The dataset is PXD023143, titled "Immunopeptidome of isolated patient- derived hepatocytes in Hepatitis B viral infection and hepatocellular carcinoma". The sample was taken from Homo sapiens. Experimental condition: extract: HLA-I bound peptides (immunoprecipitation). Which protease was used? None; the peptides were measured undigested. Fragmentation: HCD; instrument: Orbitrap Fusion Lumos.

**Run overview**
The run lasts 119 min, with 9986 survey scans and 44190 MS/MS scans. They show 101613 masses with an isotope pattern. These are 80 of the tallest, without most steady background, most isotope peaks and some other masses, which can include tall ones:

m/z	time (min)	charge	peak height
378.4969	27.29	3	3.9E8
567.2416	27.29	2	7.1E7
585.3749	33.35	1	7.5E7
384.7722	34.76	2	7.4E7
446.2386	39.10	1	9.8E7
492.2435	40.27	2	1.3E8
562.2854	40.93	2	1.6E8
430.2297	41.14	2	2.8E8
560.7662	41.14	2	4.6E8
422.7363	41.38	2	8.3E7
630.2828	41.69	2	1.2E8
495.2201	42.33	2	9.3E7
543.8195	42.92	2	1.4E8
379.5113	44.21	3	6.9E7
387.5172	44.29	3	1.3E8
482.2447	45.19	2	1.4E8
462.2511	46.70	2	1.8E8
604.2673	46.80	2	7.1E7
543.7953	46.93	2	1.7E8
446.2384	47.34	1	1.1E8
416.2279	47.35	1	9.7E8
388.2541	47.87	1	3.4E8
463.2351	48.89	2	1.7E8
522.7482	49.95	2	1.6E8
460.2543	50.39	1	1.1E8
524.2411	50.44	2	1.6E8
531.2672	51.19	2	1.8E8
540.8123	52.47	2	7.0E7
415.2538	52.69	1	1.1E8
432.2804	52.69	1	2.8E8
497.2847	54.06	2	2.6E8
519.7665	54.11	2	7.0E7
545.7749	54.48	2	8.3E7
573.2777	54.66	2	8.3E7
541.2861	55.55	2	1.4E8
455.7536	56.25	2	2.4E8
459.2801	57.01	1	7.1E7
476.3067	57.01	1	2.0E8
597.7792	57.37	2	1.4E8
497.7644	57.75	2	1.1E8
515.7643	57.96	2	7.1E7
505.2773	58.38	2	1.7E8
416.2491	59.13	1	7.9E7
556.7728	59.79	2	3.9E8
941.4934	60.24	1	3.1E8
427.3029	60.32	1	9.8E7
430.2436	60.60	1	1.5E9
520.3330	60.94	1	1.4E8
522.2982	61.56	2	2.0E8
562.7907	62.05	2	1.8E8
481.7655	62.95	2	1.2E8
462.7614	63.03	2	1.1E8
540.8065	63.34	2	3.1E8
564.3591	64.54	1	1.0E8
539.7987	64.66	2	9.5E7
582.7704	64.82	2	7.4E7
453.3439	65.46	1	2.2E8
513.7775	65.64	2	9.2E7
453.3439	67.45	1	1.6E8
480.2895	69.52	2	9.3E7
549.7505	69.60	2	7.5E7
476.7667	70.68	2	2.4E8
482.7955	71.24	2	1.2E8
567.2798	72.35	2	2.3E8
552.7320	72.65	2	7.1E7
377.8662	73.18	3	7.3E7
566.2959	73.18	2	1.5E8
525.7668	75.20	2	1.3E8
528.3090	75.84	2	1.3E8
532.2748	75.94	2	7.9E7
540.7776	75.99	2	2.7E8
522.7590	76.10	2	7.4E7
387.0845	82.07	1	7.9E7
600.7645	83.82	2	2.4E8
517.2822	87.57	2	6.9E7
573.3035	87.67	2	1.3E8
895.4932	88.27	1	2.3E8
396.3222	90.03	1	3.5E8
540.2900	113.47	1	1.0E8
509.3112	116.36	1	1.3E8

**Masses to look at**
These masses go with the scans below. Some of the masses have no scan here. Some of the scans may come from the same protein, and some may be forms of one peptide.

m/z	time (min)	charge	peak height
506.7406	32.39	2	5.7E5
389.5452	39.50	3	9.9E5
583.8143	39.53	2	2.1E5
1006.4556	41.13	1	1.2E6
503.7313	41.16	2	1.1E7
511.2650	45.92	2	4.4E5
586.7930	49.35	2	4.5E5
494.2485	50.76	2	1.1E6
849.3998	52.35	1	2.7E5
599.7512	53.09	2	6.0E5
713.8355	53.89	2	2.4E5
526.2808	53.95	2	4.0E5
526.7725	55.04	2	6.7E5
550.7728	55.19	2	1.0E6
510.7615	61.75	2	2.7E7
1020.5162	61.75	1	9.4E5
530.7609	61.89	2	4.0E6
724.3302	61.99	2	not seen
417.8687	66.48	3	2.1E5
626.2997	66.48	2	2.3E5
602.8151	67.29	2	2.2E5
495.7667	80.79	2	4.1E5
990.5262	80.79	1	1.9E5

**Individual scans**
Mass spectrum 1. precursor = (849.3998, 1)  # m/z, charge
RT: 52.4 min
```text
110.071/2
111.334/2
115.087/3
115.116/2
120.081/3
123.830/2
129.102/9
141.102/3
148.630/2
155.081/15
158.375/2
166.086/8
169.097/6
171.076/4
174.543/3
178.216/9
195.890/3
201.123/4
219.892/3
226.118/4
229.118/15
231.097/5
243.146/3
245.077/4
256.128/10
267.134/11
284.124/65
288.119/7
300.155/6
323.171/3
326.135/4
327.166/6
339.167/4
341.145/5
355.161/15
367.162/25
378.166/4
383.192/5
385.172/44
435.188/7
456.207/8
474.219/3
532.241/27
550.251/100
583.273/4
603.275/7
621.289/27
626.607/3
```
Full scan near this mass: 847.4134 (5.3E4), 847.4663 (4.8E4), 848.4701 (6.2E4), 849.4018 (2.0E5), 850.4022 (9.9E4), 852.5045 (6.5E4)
Best hit: VEAPGETF, probability 99%
From: DNA-directed RNA polymerase II subunit GRINL1A, isoforms 4/5 (POLR2M, Q6EEV4)
Peak assignments:
550.251,y(5)
284.124,int(PGE)
385.172,int(PGET)
621.289,y(6)
532.241,y(5)-18
229.118,b(2)
355.161,int(EAPG)
155.081,int(PG)
267.134,y(2)
166.086,y(1)
435.188,y(4)-18
603.275,y(6)-18
288.119,int(GET)
300.155,b(3)
169.097,int(AP)
231.097,int(ET)
583.273,b(6)
378.166,y(3)-18
226.118,int(APG)
201.123,a(2)
120.081,imm F
141.102,int(AP-28)

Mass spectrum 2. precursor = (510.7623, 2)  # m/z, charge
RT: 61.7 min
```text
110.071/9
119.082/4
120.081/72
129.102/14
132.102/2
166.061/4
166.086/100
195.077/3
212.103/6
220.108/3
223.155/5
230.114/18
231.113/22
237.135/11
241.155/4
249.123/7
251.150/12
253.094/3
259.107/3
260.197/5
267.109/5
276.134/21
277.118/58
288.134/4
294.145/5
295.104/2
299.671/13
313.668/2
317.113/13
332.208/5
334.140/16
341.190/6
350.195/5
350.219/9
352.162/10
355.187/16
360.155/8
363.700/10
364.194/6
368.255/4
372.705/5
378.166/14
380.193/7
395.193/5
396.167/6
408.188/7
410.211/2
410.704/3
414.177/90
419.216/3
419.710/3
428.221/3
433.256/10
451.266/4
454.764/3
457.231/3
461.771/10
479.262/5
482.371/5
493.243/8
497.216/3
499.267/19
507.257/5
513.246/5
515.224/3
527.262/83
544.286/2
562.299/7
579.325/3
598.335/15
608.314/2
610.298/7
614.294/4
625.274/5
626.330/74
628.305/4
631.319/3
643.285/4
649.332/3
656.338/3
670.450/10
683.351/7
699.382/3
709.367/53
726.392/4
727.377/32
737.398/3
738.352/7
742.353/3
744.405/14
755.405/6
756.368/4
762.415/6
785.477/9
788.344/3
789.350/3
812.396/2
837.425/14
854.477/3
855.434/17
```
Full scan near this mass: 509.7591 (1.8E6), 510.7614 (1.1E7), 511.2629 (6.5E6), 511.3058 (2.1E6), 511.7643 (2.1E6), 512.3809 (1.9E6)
Best hit: FEHIVTQF, probability 99%
From: Nicotinamide phosphoribosyltransferase (NAMPT, P43490)
Peak assignments:
166.086,y(1)
414.177,b(3)
527.262,b(4)
626.330,b(5)
120.081,imm F
277.118,b(2)
709.367,b(6)-18
727.377,b(6)
276.134,y(2)-18
499.267,a(4)
230.114,int(TQ)
855.434,b(7)
355.187,b(6)-18^2
598.335,a(5)
378.166,y(3)-17
744.405,y(6)
837.425,b(7)-18
251.150,int(HI)
363.700,y(6)-18^2
350.219,int(HIV)
110.071,imm H
380.193,int(EHI)
249.123,a(2)
396.167,b(3)-18
364.194,b(6)^2
212.103,int(TQ-18)
479.262,int(EHIV)
395.193,y(3)
372.705,y(6)^2
267.109,int(EH)
294.145,y(2)
223.155,int(HI-28)
451.266,int(HIVT)
726.392,y(6)-18
419.216,b(7)-18^2
699.382,a(6)
419.710,b(7)-17^2
428.221,b(7)^2
259.107,b(2)-18
313.668,b(5)^2
608.314,b(5)-18
Likely also present: VHDPLSLKL/2 at m/z 511.31, with y(1) 132.102, b(2) 237.135, y(2) 260.197, b(3) 352.162, b(5) 562.299, b(6) 649.332, y(6) 670.450, b(7) 762.415, y(7) 785.477

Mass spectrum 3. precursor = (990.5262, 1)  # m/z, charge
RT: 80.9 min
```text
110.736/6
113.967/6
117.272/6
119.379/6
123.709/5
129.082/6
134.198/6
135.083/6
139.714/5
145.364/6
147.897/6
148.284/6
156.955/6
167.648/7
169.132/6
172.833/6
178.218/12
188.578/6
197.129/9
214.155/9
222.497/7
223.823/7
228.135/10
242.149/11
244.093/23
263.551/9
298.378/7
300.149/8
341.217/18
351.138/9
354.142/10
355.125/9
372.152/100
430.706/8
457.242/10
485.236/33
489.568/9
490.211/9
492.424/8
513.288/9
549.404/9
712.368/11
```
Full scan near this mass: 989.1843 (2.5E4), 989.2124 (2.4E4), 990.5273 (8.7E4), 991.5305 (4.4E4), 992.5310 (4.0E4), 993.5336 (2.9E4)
Best hit: NEQIVQIF, probability 95%
From: AT-rich interactive domain-containing protein 4A (ARID4A, P29374)
Peak assignments:
372.152,b(3)
485.236,b(4)
244.093,b(2)
341.217,int(QIV)
712.368,b(6)
457.242,a(4)

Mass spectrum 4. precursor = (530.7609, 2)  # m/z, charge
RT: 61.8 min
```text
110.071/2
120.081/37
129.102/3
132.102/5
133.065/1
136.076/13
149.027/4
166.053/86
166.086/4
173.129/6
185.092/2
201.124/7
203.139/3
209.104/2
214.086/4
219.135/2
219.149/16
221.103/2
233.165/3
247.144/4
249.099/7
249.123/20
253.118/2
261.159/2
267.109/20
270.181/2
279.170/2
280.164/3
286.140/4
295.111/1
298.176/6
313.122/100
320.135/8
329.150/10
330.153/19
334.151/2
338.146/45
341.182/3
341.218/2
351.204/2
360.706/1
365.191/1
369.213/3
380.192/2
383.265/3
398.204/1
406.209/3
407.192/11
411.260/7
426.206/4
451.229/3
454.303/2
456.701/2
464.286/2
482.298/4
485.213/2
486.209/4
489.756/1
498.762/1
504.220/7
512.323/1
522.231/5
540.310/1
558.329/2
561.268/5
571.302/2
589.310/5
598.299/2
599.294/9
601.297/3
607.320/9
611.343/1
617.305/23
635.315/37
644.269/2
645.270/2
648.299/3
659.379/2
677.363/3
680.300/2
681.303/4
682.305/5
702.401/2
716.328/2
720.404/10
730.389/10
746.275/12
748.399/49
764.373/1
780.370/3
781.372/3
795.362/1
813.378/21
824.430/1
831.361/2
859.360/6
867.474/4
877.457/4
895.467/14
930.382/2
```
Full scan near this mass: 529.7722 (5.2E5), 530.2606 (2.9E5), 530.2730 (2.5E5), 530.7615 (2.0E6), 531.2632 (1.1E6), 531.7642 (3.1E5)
Best hit: EHAPSIIFM[Oxidation], probability 99%
From: 26S proteasome regulatory subunit 8 (PSMC5, P62195)
Peak assignments:
313.122,y(2)
166.053,y(1)
748.399,b(7)
338.146,b(3)
120.081,imm F
635.315,b(6)
617.305,b(6)-18
249.123,y(2)-64
267.109,b(2)
895.467,b(8)
730.389,b(7)-18
720.404,a(7)
607.320,a(6)
320.135,b(3)-18
249.099,b(2)-18
201.124,int(SI)
411.260,int(PSII)
504.220,b(5)-18
173.129,int(SI-28)
298.176,int(PSI)
522.231,b(5)
426.206,y(3)
867.474,a(8)
877.457,b(8)-18
369.213,int(APSI)
280.164,int(PSI-18)
233.165,int(IF-28)
110.071,imm H
659.379,y(6)-64
261.159,int(IF)
558.329,int(PSIIF)
209.104,int(HA)
185.092,int(PS)
295.111,y(2)-18
498.762,precursor-64^2

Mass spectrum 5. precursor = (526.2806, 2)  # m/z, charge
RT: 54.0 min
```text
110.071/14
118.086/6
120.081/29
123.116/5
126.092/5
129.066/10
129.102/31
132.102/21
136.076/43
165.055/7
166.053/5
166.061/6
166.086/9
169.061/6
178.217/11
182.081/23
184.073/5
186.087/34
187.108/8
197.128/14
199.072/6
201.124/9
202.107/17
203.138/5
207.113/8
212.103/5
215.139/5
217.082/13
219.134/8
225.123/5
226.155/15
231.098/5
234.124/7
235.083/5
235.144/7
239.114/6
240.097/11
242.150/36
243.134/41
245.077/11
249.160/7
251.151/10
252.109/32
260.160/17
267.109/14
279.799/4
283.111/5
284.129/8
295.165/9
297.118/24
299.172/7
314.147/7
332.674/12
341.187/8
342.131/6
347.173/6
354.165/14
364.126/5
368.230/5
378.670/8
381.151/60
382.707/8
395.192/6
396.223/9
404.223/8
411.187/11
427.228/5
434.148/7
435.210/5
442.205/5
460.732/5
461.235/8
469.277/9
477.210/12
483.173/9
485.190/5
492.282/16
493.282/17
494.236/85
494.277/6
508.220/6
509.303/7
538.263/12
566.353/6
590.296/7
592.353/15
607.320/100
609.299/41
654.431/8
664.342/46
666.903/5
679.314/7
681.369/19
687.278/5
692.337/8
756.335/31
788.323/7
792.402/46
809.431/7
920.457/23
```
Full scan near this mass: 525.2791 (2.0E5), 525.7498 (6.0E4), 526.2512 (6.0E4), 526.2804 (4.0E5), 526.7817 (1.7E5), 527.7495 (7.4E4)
Best hit: NHEILGQQI, probability 99%
From: Protein Hook homolog 3 (HOOK3, Q86VS8)
Peak assignments:
607.320,b(5)
494.236,b(4)
381.151,b(3)
792.402,b(7)
664.342,b(6)
243.134,y(2)-17
242.150,y(2)-18
252.109,b(2)
920.457,b(8)
132.102,y(1)
260.160,y(2)
110.071,imm H
477.210,b(4)-17
332.674,b(6)^2
314.147,int(GQQ)
299.172,int(LGQ)
590.296,b(5)-17
460.732,b(8)^2
427.228,y(4)-18
364.126,b(3)-17
235.083,b(2)-17

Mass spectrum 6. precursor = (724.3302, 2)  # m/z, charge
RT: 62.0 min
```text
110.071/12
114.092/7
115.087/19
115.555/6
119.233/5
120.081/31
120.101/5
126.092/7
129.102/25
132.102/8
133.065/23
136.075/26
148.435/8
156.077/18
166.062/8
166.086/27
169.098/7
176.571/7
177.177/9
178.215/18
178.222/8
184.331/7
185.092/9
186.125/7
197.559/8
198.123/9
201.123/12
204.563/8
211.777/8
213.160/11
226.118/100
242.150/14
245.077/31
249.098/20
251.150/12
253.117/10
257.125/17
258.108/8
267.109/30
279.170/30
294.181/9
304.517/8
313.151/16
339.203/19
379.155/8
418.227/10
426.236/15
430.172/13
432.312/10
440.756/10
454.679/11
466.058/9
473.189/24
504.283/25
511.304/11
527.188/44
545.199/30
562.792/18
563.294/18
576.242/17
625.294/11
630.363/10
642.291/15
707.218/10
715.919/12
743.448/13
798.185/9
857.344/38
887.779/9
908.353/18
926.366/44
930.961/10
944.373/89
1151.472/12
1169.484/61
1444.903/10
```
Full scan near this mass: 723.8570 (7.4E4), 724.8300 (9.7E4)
Best hit: EHYDPSQSPQLF, probability 99%
From: Utrophin (UTRN, P46939)
Peak assignments:
226.118,int(PQ)
944.373,b(8)
1169.484,b(10)
926.366,b(8)-18
527.188,b(4)-18
857.344,b(7)
120.081,imm F
545.199,b(4)
279.170,y(2)
267.109,b(2)
166.086,y(1)
136.075,imm Y
504.283,y(4)
249.098,b(2)-18
339.203,int(PQL)
576.242,b(10)-18^2
313.151,int(PSQ)
426.236,int(SPQL)
242.150,int(QL)
430.172,b(3)
110.071,imm H
1151.472,b(10)-18
625.294,int(PSQSPQ)
198.123,int(PQ-28)
185.092,int(PS)

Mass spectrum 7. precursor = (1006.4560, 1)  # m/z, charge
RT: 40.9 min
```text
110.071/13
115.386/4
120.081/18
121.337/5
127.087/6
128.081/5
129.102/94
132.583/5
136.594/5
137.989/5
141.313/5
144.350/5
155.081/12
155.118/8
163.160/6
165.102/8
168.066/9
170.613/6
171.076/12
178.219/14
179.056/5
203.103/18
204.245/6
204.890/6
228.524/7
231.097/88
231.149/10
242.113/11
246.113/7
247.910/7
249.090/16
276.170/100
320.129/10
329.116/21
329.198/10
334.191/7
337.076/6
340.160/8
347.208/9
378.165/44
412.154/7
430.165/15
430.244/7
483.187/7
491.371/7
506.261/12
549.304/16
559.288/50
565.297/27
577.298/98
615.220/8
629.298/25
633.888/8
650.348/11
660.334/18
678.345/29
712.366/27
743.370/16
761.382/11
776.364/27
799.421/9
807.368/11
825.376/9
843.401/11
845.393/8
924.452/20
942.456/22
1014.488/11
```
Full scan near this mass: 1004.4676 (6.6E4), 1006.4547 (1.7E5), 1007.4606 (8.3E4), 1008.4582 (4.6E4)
Best hit: TEFKATM[Oxidation]Y, probability 99%
From: Interferon-induced protein with tetratricopeptide repeats 3 (IFIT3, O14879)
Peak assignments:
276.170,int(FK)
577.298,b(5)
231.097,b(2)
559.288,b(5)-18
378.165,b(3)
678.345,b(6)
776.364,y(6)
712.366,y(6)-64
565.297,y(5)-64
629.298,y(5)
942.456,precursor-64
329.116,y(2)
203.103,a(2)
660.334,b(6)-18
120.081,imm F
249.090,int(TM[Oxidation])
549.304,a(5)
430.165,y(3)
506.261,b(4)
761.382,b(7)-64
807.368,b(7)-18
650.348,a(6)
320.129,int(ATM[Oxidation])
347.208,int(FKA)
825.376,b(7)
483.187,y(4)-18
412.154,y(3)-18

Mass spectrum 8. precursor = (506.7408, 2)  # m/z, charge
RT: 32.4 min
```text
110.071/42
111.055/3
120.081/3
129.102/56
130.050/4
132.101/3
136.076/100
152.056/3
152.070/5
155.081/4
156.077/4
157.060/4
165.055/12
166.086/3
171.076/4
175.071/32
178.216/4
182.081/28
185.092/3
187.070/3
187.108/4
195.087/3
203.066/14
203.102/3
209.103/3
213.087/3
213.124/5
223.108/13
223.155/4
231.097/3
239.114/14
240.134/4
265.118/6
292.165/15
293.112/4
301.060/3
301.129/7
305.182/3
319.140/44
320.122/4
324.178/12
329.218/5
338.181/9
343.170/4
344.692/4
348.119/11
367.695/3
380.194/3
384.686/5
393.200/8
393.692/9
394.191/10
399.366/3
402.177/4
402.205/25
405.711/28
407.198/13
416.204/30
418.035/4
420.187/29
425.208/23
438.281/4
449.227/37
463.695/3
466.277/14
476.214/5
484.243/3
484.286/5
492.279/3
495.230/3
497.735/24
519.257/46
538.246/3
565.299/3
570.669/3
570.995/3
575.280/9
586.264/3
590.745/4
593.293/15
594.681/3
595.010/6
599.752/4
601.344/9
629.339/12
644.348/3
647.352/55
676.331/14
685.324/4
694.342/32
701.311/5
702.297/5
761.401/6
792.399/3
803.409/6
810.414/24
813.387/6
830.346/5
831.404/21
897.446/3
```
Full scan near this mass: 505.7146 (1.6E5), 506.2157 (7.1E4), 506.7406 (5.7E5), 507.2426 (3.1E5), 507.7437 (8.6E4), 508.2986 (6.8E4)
Best hit: DSYKVTHY, probability 99%
From: Nicotinamide phosphoribosyltransferase (NAMPT, P43490)
Peak assignments:
136.076,imm Y
647.352,y(5)
519.257,y(4)
319.140,y(2)
110.071,imm H
449.227,y(7)^2
694.342,b(6)
175.071,a(2)
416.204,b(7)^2
420.187,y(3)
405.711,y(6)^2
182.081,y(1)
810.414,y(6)
497.735,precursor-18^2
831.404,b(7)
593.293,b(5)
292.165,int(YK)
239.114,int(TH)
203.066,b(2)
676.331,b(6)-18
466.277,int(KVTH)
407.198,b(7)-18^2
629.339,y(5)-18
324.178,y(5)^2
348.119,b(3)-18
575.280,b(5)-18
338.181,int(VTH)
301.129,y(2)-18
813.387,b(7)-18
803.409,a(7)
329.218,int(KVT)
476.214,b(4)-18
402.177,y(3)-18
565.299,a(5)
897.446,y(7)
792.399,y(6)-18
492.279,int(YKVT)

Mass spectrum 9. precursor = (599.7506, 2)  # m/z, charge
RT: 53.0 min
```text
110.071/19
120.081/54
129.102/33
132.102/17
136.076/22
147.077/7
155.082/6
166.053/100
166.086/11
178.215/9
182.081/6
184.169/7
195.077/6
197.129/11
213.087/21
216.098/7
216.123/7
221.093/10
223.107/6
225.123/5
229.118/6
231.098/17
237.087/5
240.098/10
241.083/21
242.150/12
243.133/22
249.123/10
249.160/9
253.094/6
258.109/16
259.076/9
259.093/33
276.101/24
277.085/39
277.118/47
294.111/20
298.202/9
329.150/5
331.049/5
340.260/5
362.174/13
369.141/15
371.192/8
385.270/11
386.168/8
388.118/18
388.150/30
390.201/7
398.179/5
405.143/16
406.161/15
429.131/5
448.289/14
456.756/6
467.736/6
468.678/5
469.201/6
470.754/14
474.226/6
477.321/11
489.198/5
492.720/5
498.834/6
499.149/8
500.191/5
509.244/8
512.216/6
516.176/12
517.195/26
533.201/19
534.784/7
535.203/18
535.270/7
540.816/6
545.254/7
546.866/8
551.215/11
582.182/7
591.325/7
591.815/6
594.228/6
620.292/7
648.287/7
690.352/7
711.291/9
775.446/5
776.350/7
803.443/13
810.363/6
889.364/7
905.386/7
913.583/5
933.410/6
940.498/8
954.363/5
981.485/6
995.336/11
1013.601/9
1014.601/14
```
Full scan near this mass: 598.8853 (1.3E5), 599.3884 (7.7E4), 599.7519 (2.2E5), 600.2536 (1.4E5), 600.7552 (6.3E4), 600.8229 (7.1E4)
Best hit: EEFEIQEQM[Oxidation], probability 99%
From: Utrophin (UTRN, P46939)
Peak assignments:
166.053,y(1)
120.081,imm F
277.085,y(2)-17
259.093,b(2)
388.150,b(3)-18
517.195,b(4)-18
276.101,y(2)-18
241.083,b(2)-18
294.111,y(2)
533.201,y(4)-18
535.203,b(4)
231.098,a(2)
405.143,y(3)-18
406.161,b(3)
551.215,y(4)
386.168,int(QEQ)
371.192,int(EIQ)
905.386,b(7)
648.287,b(5)
776.350,b(6)
390.201,int(FEI)
620.292,a(5)

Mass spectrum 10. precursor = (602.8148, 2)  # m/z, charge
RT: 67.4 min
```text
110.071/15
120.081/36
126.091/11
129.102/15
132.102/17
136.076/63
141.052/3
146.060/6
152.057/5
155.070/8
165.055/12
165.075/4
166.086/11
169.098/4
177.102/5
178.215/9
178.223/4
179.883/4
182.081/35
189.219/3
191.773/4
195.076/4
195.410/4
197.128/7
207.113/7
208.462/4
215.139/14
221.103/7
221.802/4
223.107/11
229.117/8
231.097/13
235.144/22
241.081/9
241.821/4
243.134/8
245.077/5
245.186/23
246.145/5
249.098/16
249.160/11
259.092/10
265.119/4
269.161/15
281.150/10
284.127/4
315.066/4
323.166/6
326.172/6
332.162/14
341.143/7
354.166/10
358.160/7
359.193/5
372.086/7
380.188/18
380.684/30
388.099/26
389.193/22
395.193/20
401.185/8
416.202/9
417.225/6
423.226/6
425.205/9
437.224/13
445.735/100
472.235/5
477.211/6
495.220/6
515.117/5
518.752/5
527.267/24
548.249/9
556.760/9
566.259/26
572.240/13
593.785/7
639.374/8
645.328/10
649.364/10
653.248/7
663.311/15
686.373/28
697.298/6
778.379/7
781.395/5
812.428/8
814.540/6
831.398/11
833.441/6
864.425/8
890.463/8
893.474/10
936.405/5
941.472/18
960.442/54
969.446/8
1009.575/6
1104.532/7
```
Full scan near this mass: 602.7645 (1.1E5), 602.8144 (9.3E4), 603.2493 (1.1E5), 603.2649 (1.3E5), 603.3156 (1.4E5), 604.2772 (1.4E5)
Best hit: EHLDAPPAELL, probability 99%
From: Pre-mRNA-splicing factor SLU7 (SLU7, O95391)
Peak assignments:
960.442,b(9)
380.684,b(7)^2
566.259,b(5)
245.186,y(2)
395.193,int(PPAE)
380.188,b(3)
132.102,y(1)
249.098,b(2)-18
663.311,b(6)
110.071,imm H
332.162,b(6)^2
831.398,b(8)
416.202,b(8)^2
548.249,b(5)-18
639.374,y(6)
477.211,b(4)-18
495.220,b(4)

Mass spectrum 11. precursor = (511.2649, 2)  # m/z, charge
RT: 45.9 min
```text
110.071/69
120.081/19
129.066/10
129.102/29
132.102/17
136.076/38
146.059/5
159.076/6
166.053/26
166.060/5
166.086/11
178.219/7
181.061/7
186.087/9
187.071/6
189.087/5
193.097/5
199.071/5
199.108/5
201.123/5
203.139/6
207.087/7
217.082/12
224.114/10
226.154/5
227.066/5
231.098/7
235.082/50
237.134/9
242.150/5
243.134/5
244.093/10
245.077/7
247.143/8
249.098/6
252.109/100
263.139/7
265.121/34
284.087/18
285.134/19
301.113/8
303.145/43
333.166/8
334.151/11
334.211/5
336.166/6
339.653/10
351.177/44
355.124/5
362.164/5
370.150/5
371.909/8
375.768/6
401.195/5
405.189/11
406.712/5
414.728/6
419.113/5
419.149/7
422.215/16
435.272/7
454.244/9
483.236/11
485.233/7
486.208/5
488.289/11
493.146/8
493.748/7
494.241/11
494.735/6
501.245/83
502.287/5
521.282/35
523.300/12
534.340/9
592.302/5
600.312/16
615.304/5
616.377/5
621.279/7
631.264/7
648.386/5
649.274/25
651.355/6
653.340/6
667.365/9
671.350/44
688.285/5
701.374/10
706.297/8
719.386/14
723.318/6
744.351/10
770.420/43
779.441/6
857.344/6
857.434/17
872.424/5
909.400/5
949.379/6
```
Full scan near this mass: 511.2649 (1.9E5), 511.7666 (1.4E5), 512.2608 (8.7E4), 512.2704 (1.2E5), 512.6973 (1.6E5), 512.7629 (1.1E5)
Best hit: NHVAVPTHF, probability 99%
From: Endonuclease G, mitochondrial (ENDOG, Q14249)
Peak assignments:
252.109,b(2)
501.245,y(4)
110.071,imm H
235.082,b(2)-17
671.350,y(6)
351.177,b(3)
303.145,y(2)
770.420,y(7)
521.282,b(5)
285.134,y(2)-18
120.081,imm F
422.215,b(4)
600.312,y(5)
719.386,b(7)
166.086,y(1)
334.151,b(3)-17
483.236,y(4)-18
405.189,b(4)-17
701.374,b(7)-18
224.114,a(2)
454.244,y(8)^2
237.134,int(HV)
333.166,b(3)-18
653.340,y(6)-18
336.166,int(PTH)
199.108,int(PT)

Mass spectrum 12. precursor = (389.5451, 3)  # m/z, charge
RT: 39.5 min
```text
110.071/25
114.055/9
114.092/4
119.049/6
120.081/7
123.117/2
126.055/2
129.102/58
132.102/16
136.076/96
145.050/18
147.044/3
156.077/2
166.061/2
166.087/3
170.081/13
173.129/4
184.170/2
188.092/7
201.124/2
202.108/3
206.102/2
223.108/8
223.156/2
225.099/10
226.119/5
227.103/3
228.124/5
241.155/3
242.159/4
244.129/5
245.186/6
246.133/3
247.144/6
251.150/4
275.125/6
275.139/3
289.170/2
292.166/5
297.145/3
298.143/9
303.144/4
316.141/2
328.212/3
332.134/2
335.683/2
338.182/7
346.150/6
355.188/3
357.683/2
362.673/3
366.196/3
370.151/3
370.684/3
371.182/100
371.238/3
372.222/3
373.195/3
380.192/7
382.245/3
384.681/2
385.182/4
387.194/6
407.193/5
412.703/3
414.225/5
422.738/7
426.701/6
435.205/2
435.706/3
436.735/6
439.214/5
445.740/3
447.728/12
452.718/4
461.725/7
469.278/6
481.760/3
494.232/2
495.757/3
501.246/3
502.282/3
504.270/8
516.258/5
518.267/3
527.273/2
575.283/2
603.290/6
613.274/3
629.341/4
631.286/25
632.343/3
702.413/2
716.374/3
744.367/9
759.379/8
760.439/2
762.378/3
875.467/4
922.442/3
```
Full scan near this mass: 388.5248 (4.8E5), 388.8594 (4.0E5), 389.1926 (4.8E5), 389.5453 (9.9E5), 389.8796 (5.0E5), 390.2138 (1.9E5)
Best hit: YKDKYSHLI, probability 99%
From: Sperm-associated antigen 7 (SPAG7, O75391)
Peak assignments:
136.076,imm Y
110.071,imm H
132.102,y(1)
338.182,int(SHL)
461.725,b(7)^2
469.278,y(4)
245.186,y(2)
292.166,b(2)
516.258,int(KYSH)
407.193,b(3)
452.718,b(7)-18^2
875.467,y(7)
114.092,y(1)-18
922.442,b(7)
382.245,y(3)
501.246,int(YSHL)
502.282,y(8)^2
632.343,y(5)
372.222,int(KDK)
518.267,b(8)^2
275.139,b(2)-17
384.681,b(6)-17^2
760.439,y(6)

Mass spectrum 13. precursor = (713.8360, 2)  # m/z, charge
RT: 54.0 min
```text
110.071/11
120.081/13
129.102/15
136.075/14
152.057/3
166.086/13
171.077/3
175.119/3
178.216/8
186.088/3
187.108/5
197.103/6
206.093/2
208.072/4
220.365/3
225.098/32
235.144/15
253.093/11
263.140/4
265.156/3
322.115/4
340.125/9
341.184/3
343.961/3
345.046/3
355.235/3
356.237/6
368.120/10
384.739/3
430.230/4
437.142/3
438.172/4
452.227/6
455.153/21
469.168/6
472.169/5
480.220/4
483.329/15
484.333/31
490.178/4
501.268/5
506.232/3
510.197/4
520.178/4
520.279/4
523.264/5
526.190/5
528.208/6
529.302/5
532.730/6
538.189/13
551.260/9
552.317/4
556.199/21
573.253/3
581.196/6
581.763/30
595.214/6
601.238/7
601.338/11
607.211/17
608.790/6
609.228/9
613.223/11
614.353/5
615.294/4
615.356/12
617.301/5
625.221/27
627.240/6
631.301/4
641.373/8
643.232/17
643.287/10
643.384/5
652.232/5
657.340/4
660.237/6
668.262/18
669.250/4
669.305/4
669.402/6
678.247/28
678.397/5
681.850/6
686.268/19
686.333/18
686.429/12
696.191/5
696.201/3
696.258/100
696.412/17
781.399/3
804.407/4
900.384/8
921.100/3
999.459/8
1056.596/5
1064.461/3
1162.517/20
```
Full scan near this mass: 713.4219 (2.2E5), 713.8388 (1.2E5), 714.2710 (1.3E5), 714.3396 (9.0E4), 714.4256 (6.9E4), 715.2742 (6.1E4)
Best hit: VYKEHFQDDVF, probability 99%
From: Nicotinamide phosphoribosyltransferase (NAMPT, P43490)
Peak assignments:
581.763,b(9)^2
1162.517,b(9)
235.144,a(2)
136.075,imm Y
120.081,imm F
166.086,y(1)
110.071,imm H
657.340,b(5)
804.407,b(6)
631.301,b(10)^2
263.140,b(2)
520.279,b(4)
265.156,y(2)
573.253,b(9)-17^2

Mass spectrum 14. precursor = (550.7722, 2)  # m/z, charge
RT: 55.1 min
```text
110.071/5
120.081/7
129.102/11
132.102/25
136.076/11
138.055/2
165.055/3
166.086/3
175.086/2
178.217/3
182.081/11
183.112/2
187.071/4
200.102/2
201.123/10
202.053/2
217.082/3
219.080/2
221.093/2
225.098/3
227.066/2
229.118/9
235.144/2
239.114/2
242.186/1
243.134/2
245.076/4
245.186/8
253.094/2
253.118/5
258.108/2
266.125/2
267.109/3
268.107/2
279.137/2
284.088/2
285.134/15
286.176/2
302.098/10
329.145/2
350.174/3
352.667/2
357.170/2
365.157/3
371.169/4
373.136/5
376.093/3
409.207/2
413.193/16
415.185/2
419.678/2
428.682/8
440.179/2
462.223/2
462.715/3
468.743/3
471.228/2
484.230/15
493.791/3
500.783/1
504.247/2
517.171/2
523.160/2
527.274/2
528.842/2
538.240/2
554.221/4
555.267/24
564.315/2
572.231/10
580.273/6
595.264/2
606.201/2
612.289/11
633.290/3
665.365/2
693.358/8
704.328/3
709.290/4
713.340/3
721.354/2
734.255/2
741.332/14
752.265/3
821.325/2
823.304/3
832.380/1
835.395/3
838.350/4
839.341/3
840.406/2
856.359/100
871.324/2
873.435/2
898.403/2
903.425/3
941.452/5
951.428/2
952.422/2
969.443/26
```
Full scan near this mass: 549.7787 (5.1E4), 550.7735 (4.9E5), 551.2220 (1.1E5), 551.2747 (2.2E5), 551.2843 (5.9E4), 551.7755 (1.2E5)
Best hit: FHQAAGEDLL, probability 99%
From: Utrophin (UTRN, P46939)
Peak assignments:
856.359,b(8)
969.443,b(9)
132.102,y(1)
555.267,b(5)
413.193,b(3)
484.230,b(4)
285.134,b(2)
741.332,b(7)
612.289,b(6)
201.123,int(DL-28)
302.098,int(GED)
229.118,int(DL)
245.186,y(2)
428.682,b(8)^2
120.081,imm F
110.071,imm H
941.452,a(9)
373.136,int(AGED)
371.169,b(7)^2
245.076,int(ED)
838.350,b(8)-18
187.071,int(GE)
217.082,int(ED-28)
713.340,a(7)
227.066,int(ED-18)
952.422,b(9)-17
419.678,b(8)-18^2
951.428,b(9)-18
200.102,int(QA)
266.125,int(HQ)
329.145,int(AAGE)
595.264,b(6)-17
284.088,int(GED-18)
258.108,int(AGE)
538.240,b(5)-17
415.185,int(GEDL)
527.274,a(5)

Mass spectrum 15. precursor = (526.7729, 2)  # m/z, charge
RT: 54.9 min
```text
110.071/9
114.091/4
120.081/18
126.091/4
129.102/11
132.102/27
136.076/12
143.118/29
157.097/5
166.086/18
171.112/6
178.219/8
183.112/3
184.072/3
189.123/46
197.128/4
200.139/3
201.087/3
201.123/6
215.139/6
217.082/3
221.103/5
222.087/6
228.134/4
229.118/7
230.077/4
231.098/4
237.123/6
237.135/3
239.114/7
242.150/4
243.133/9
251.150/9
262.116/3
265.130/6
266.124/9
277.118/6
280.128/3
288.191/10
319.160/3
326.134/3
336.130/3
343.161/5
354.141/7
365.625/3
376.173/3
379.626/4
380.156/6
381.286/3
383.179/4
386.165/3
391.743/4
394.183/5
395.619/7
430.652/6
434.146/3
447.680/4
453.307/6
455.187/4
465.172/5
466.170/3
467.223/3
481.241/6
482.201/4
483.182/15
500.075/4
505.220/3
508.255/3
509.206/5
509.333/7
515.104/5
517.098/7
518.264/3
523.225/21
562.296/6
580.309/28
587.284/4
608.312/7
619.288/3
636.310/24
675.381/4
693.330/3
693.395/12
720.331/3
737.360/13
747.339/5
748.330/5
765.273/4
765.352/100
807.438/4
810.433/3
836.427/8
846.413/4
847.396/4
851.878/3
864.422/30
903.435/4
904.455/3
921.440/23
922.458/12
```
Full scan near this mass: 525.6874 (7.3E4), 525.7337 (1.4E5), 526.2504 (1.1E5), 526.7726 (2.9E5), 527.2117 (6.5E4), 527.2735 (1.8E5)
Best hit: HQQELEVGI, probability 99%
From: Utrophin (UTRN, P46939)
Peak assignments:
765.352,b(6)
189.123,y(2)
864.422,b(7)
132.102,y(1)
636.310,b(5)
921.440,b(8)
523.225,b(4)
737.360,a(6)
129.102,int(VG-28)
288.191,y(3)
110.071,imm H
266.124,b(2)
243.133,int(EL)
836.427,a(7)
229.118,int(EV)
608.312,a(5)
201.123,int(EV-28)
215.139,int(EL-28)
171.112,y(2)-18
394.183,b(3)
157.097,int(VG)
748.330,b(6)-17
747.339,b(6)-18
903.435,b(8)-18
383.179,b(6)^2
846.413,b(7)-18
847.396,b(7)-17
114.091,y(1)-18
262.116,b(4)^2
376.173,b(3)-18
518.264,precursor-17^2
505.220,b(4)-18
619.288,b(5)-17
386.165,int(QQE)

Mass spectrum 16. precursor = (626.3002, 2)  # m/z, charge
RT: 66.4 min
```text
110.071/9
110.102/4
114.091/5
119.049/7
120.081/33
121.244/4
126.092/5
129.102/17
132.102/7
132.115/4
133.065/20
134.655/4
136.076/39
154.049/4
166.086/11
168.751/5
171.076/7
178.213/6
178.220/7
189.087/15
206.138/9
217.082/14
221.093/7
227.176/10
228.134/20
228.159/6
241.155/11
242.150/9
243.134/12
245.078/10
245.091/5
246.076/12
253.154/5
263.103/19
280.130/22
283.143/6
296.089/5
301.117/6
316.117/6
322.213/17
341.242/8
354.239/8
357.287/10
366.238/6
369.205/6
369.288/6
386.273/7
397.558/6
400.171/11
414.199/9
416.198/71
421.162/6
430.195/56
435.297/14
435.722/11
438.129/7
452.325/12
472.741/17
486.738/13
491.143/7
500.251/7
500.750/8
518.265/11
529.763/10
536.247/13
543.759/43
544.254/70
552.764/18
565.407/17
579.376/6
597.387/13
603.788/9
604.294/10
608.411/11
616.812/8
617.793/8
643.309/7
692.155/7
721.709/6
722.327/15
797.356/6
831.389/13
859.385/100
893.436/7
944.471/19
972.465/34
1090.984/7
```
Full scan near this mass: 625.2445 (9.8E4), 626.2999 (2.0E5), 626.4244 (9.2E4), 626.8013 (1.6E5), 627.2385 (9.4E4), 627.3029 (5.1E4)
Best hit: SEYRWHINF, probability 95%
From: Stearoyl-CoA desaturase (SCD, O00767)
Peak assignments:
859.385,b(6)
430.195,b(6)^2
543.759,b(8)^2
136.076,imm Y
972.465,b(7)
120.081,imm F
280.130,y(2)
263.103,y(2)-17
944.471,a(7)
189.087,a(2)
722.327,b(5)
217.082,b(2)
486.738,b(7)^2
536.247,b(4)
831.389,a(6)
518.265,y(7)^2
166.086,y(1)
110.071,imm H
643.309,int(YRWH)

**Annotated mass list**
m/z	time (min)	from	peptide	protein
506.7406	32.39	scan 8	DSYKVTHY	NAMPT
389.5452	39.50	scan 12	YKDKYSHLI	SPAG7
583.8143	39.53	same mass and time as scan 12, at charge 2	YKDKYSHLI	SPAG7
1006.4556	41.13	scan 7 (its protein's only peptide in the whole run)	TEFKATM[Oxidation]Y	IFIT3 (rests on one peptide)
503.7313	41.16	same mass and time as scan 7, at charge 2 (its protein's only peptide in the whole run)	TEFKATM[Oxidation]Y	IFIT3 (rests on one peptide)
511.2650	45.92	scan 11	NHVAVPTHF	ENDOG
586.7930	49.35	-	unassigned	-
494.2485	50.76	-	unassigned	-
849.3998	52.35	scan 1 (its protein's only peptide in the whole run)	VEAPGETF	POLR2M (rests on one peptide)
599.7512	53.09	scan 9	EEFEIQEQM[Oxidation]	UTRN
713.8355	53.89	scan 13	VYKEHFQDDVF	NAMPT
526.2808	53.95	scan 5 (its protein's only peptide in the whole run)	NHEILGQQI	HOOK3 (rests on one peptide)
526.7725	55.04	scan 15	HQQELEVGI	UTRN
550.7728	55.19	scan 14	FHQAAGEDLL	UTRN
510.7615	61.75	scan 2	FEHIVTQF	NAMPT
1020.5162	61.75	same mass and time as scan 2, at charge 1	FEHIVTQF	NAMPT
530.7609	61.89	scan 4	EHAPSIIFM[Oxidation]	PSMC5
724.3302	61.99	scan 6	EHYDPSQSPQLF	UTRN
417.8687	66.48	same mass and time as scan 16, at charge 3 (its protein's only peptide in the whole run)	SEYRWHINF	SCD (rests on one peptide)
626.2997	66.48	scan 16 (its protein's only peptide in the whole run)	SEYRWHINF	SCD (rests on one peptide)
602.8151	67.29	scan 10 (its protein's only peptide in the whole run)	EHLDAPPAELL	SLU7 (rests on one peptide)
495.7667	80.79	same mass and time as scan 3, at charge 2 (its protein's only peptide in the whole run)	NEQIVQIF	ARID4A (rests on one peptide)
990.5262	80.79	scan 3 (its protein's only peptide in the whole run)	NEQIVQIF	ARID4A (rests on one peptide)

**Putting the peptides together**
- Scans 2, 8 and 13: 3 peptides of Nicotinamide phosphoribosyltransferase (NAMPT, P43490). These scans cover residues 16-23, 86-96 and 262-269 of its 491 residues.
- Scans 6, 9, 14 and 15: 4 peptides of Utrophin (UTRN, P46939). These scans cover residues 386-394, 2017-2025, 3175-3186 and 3389-3398 of its 3433 residues.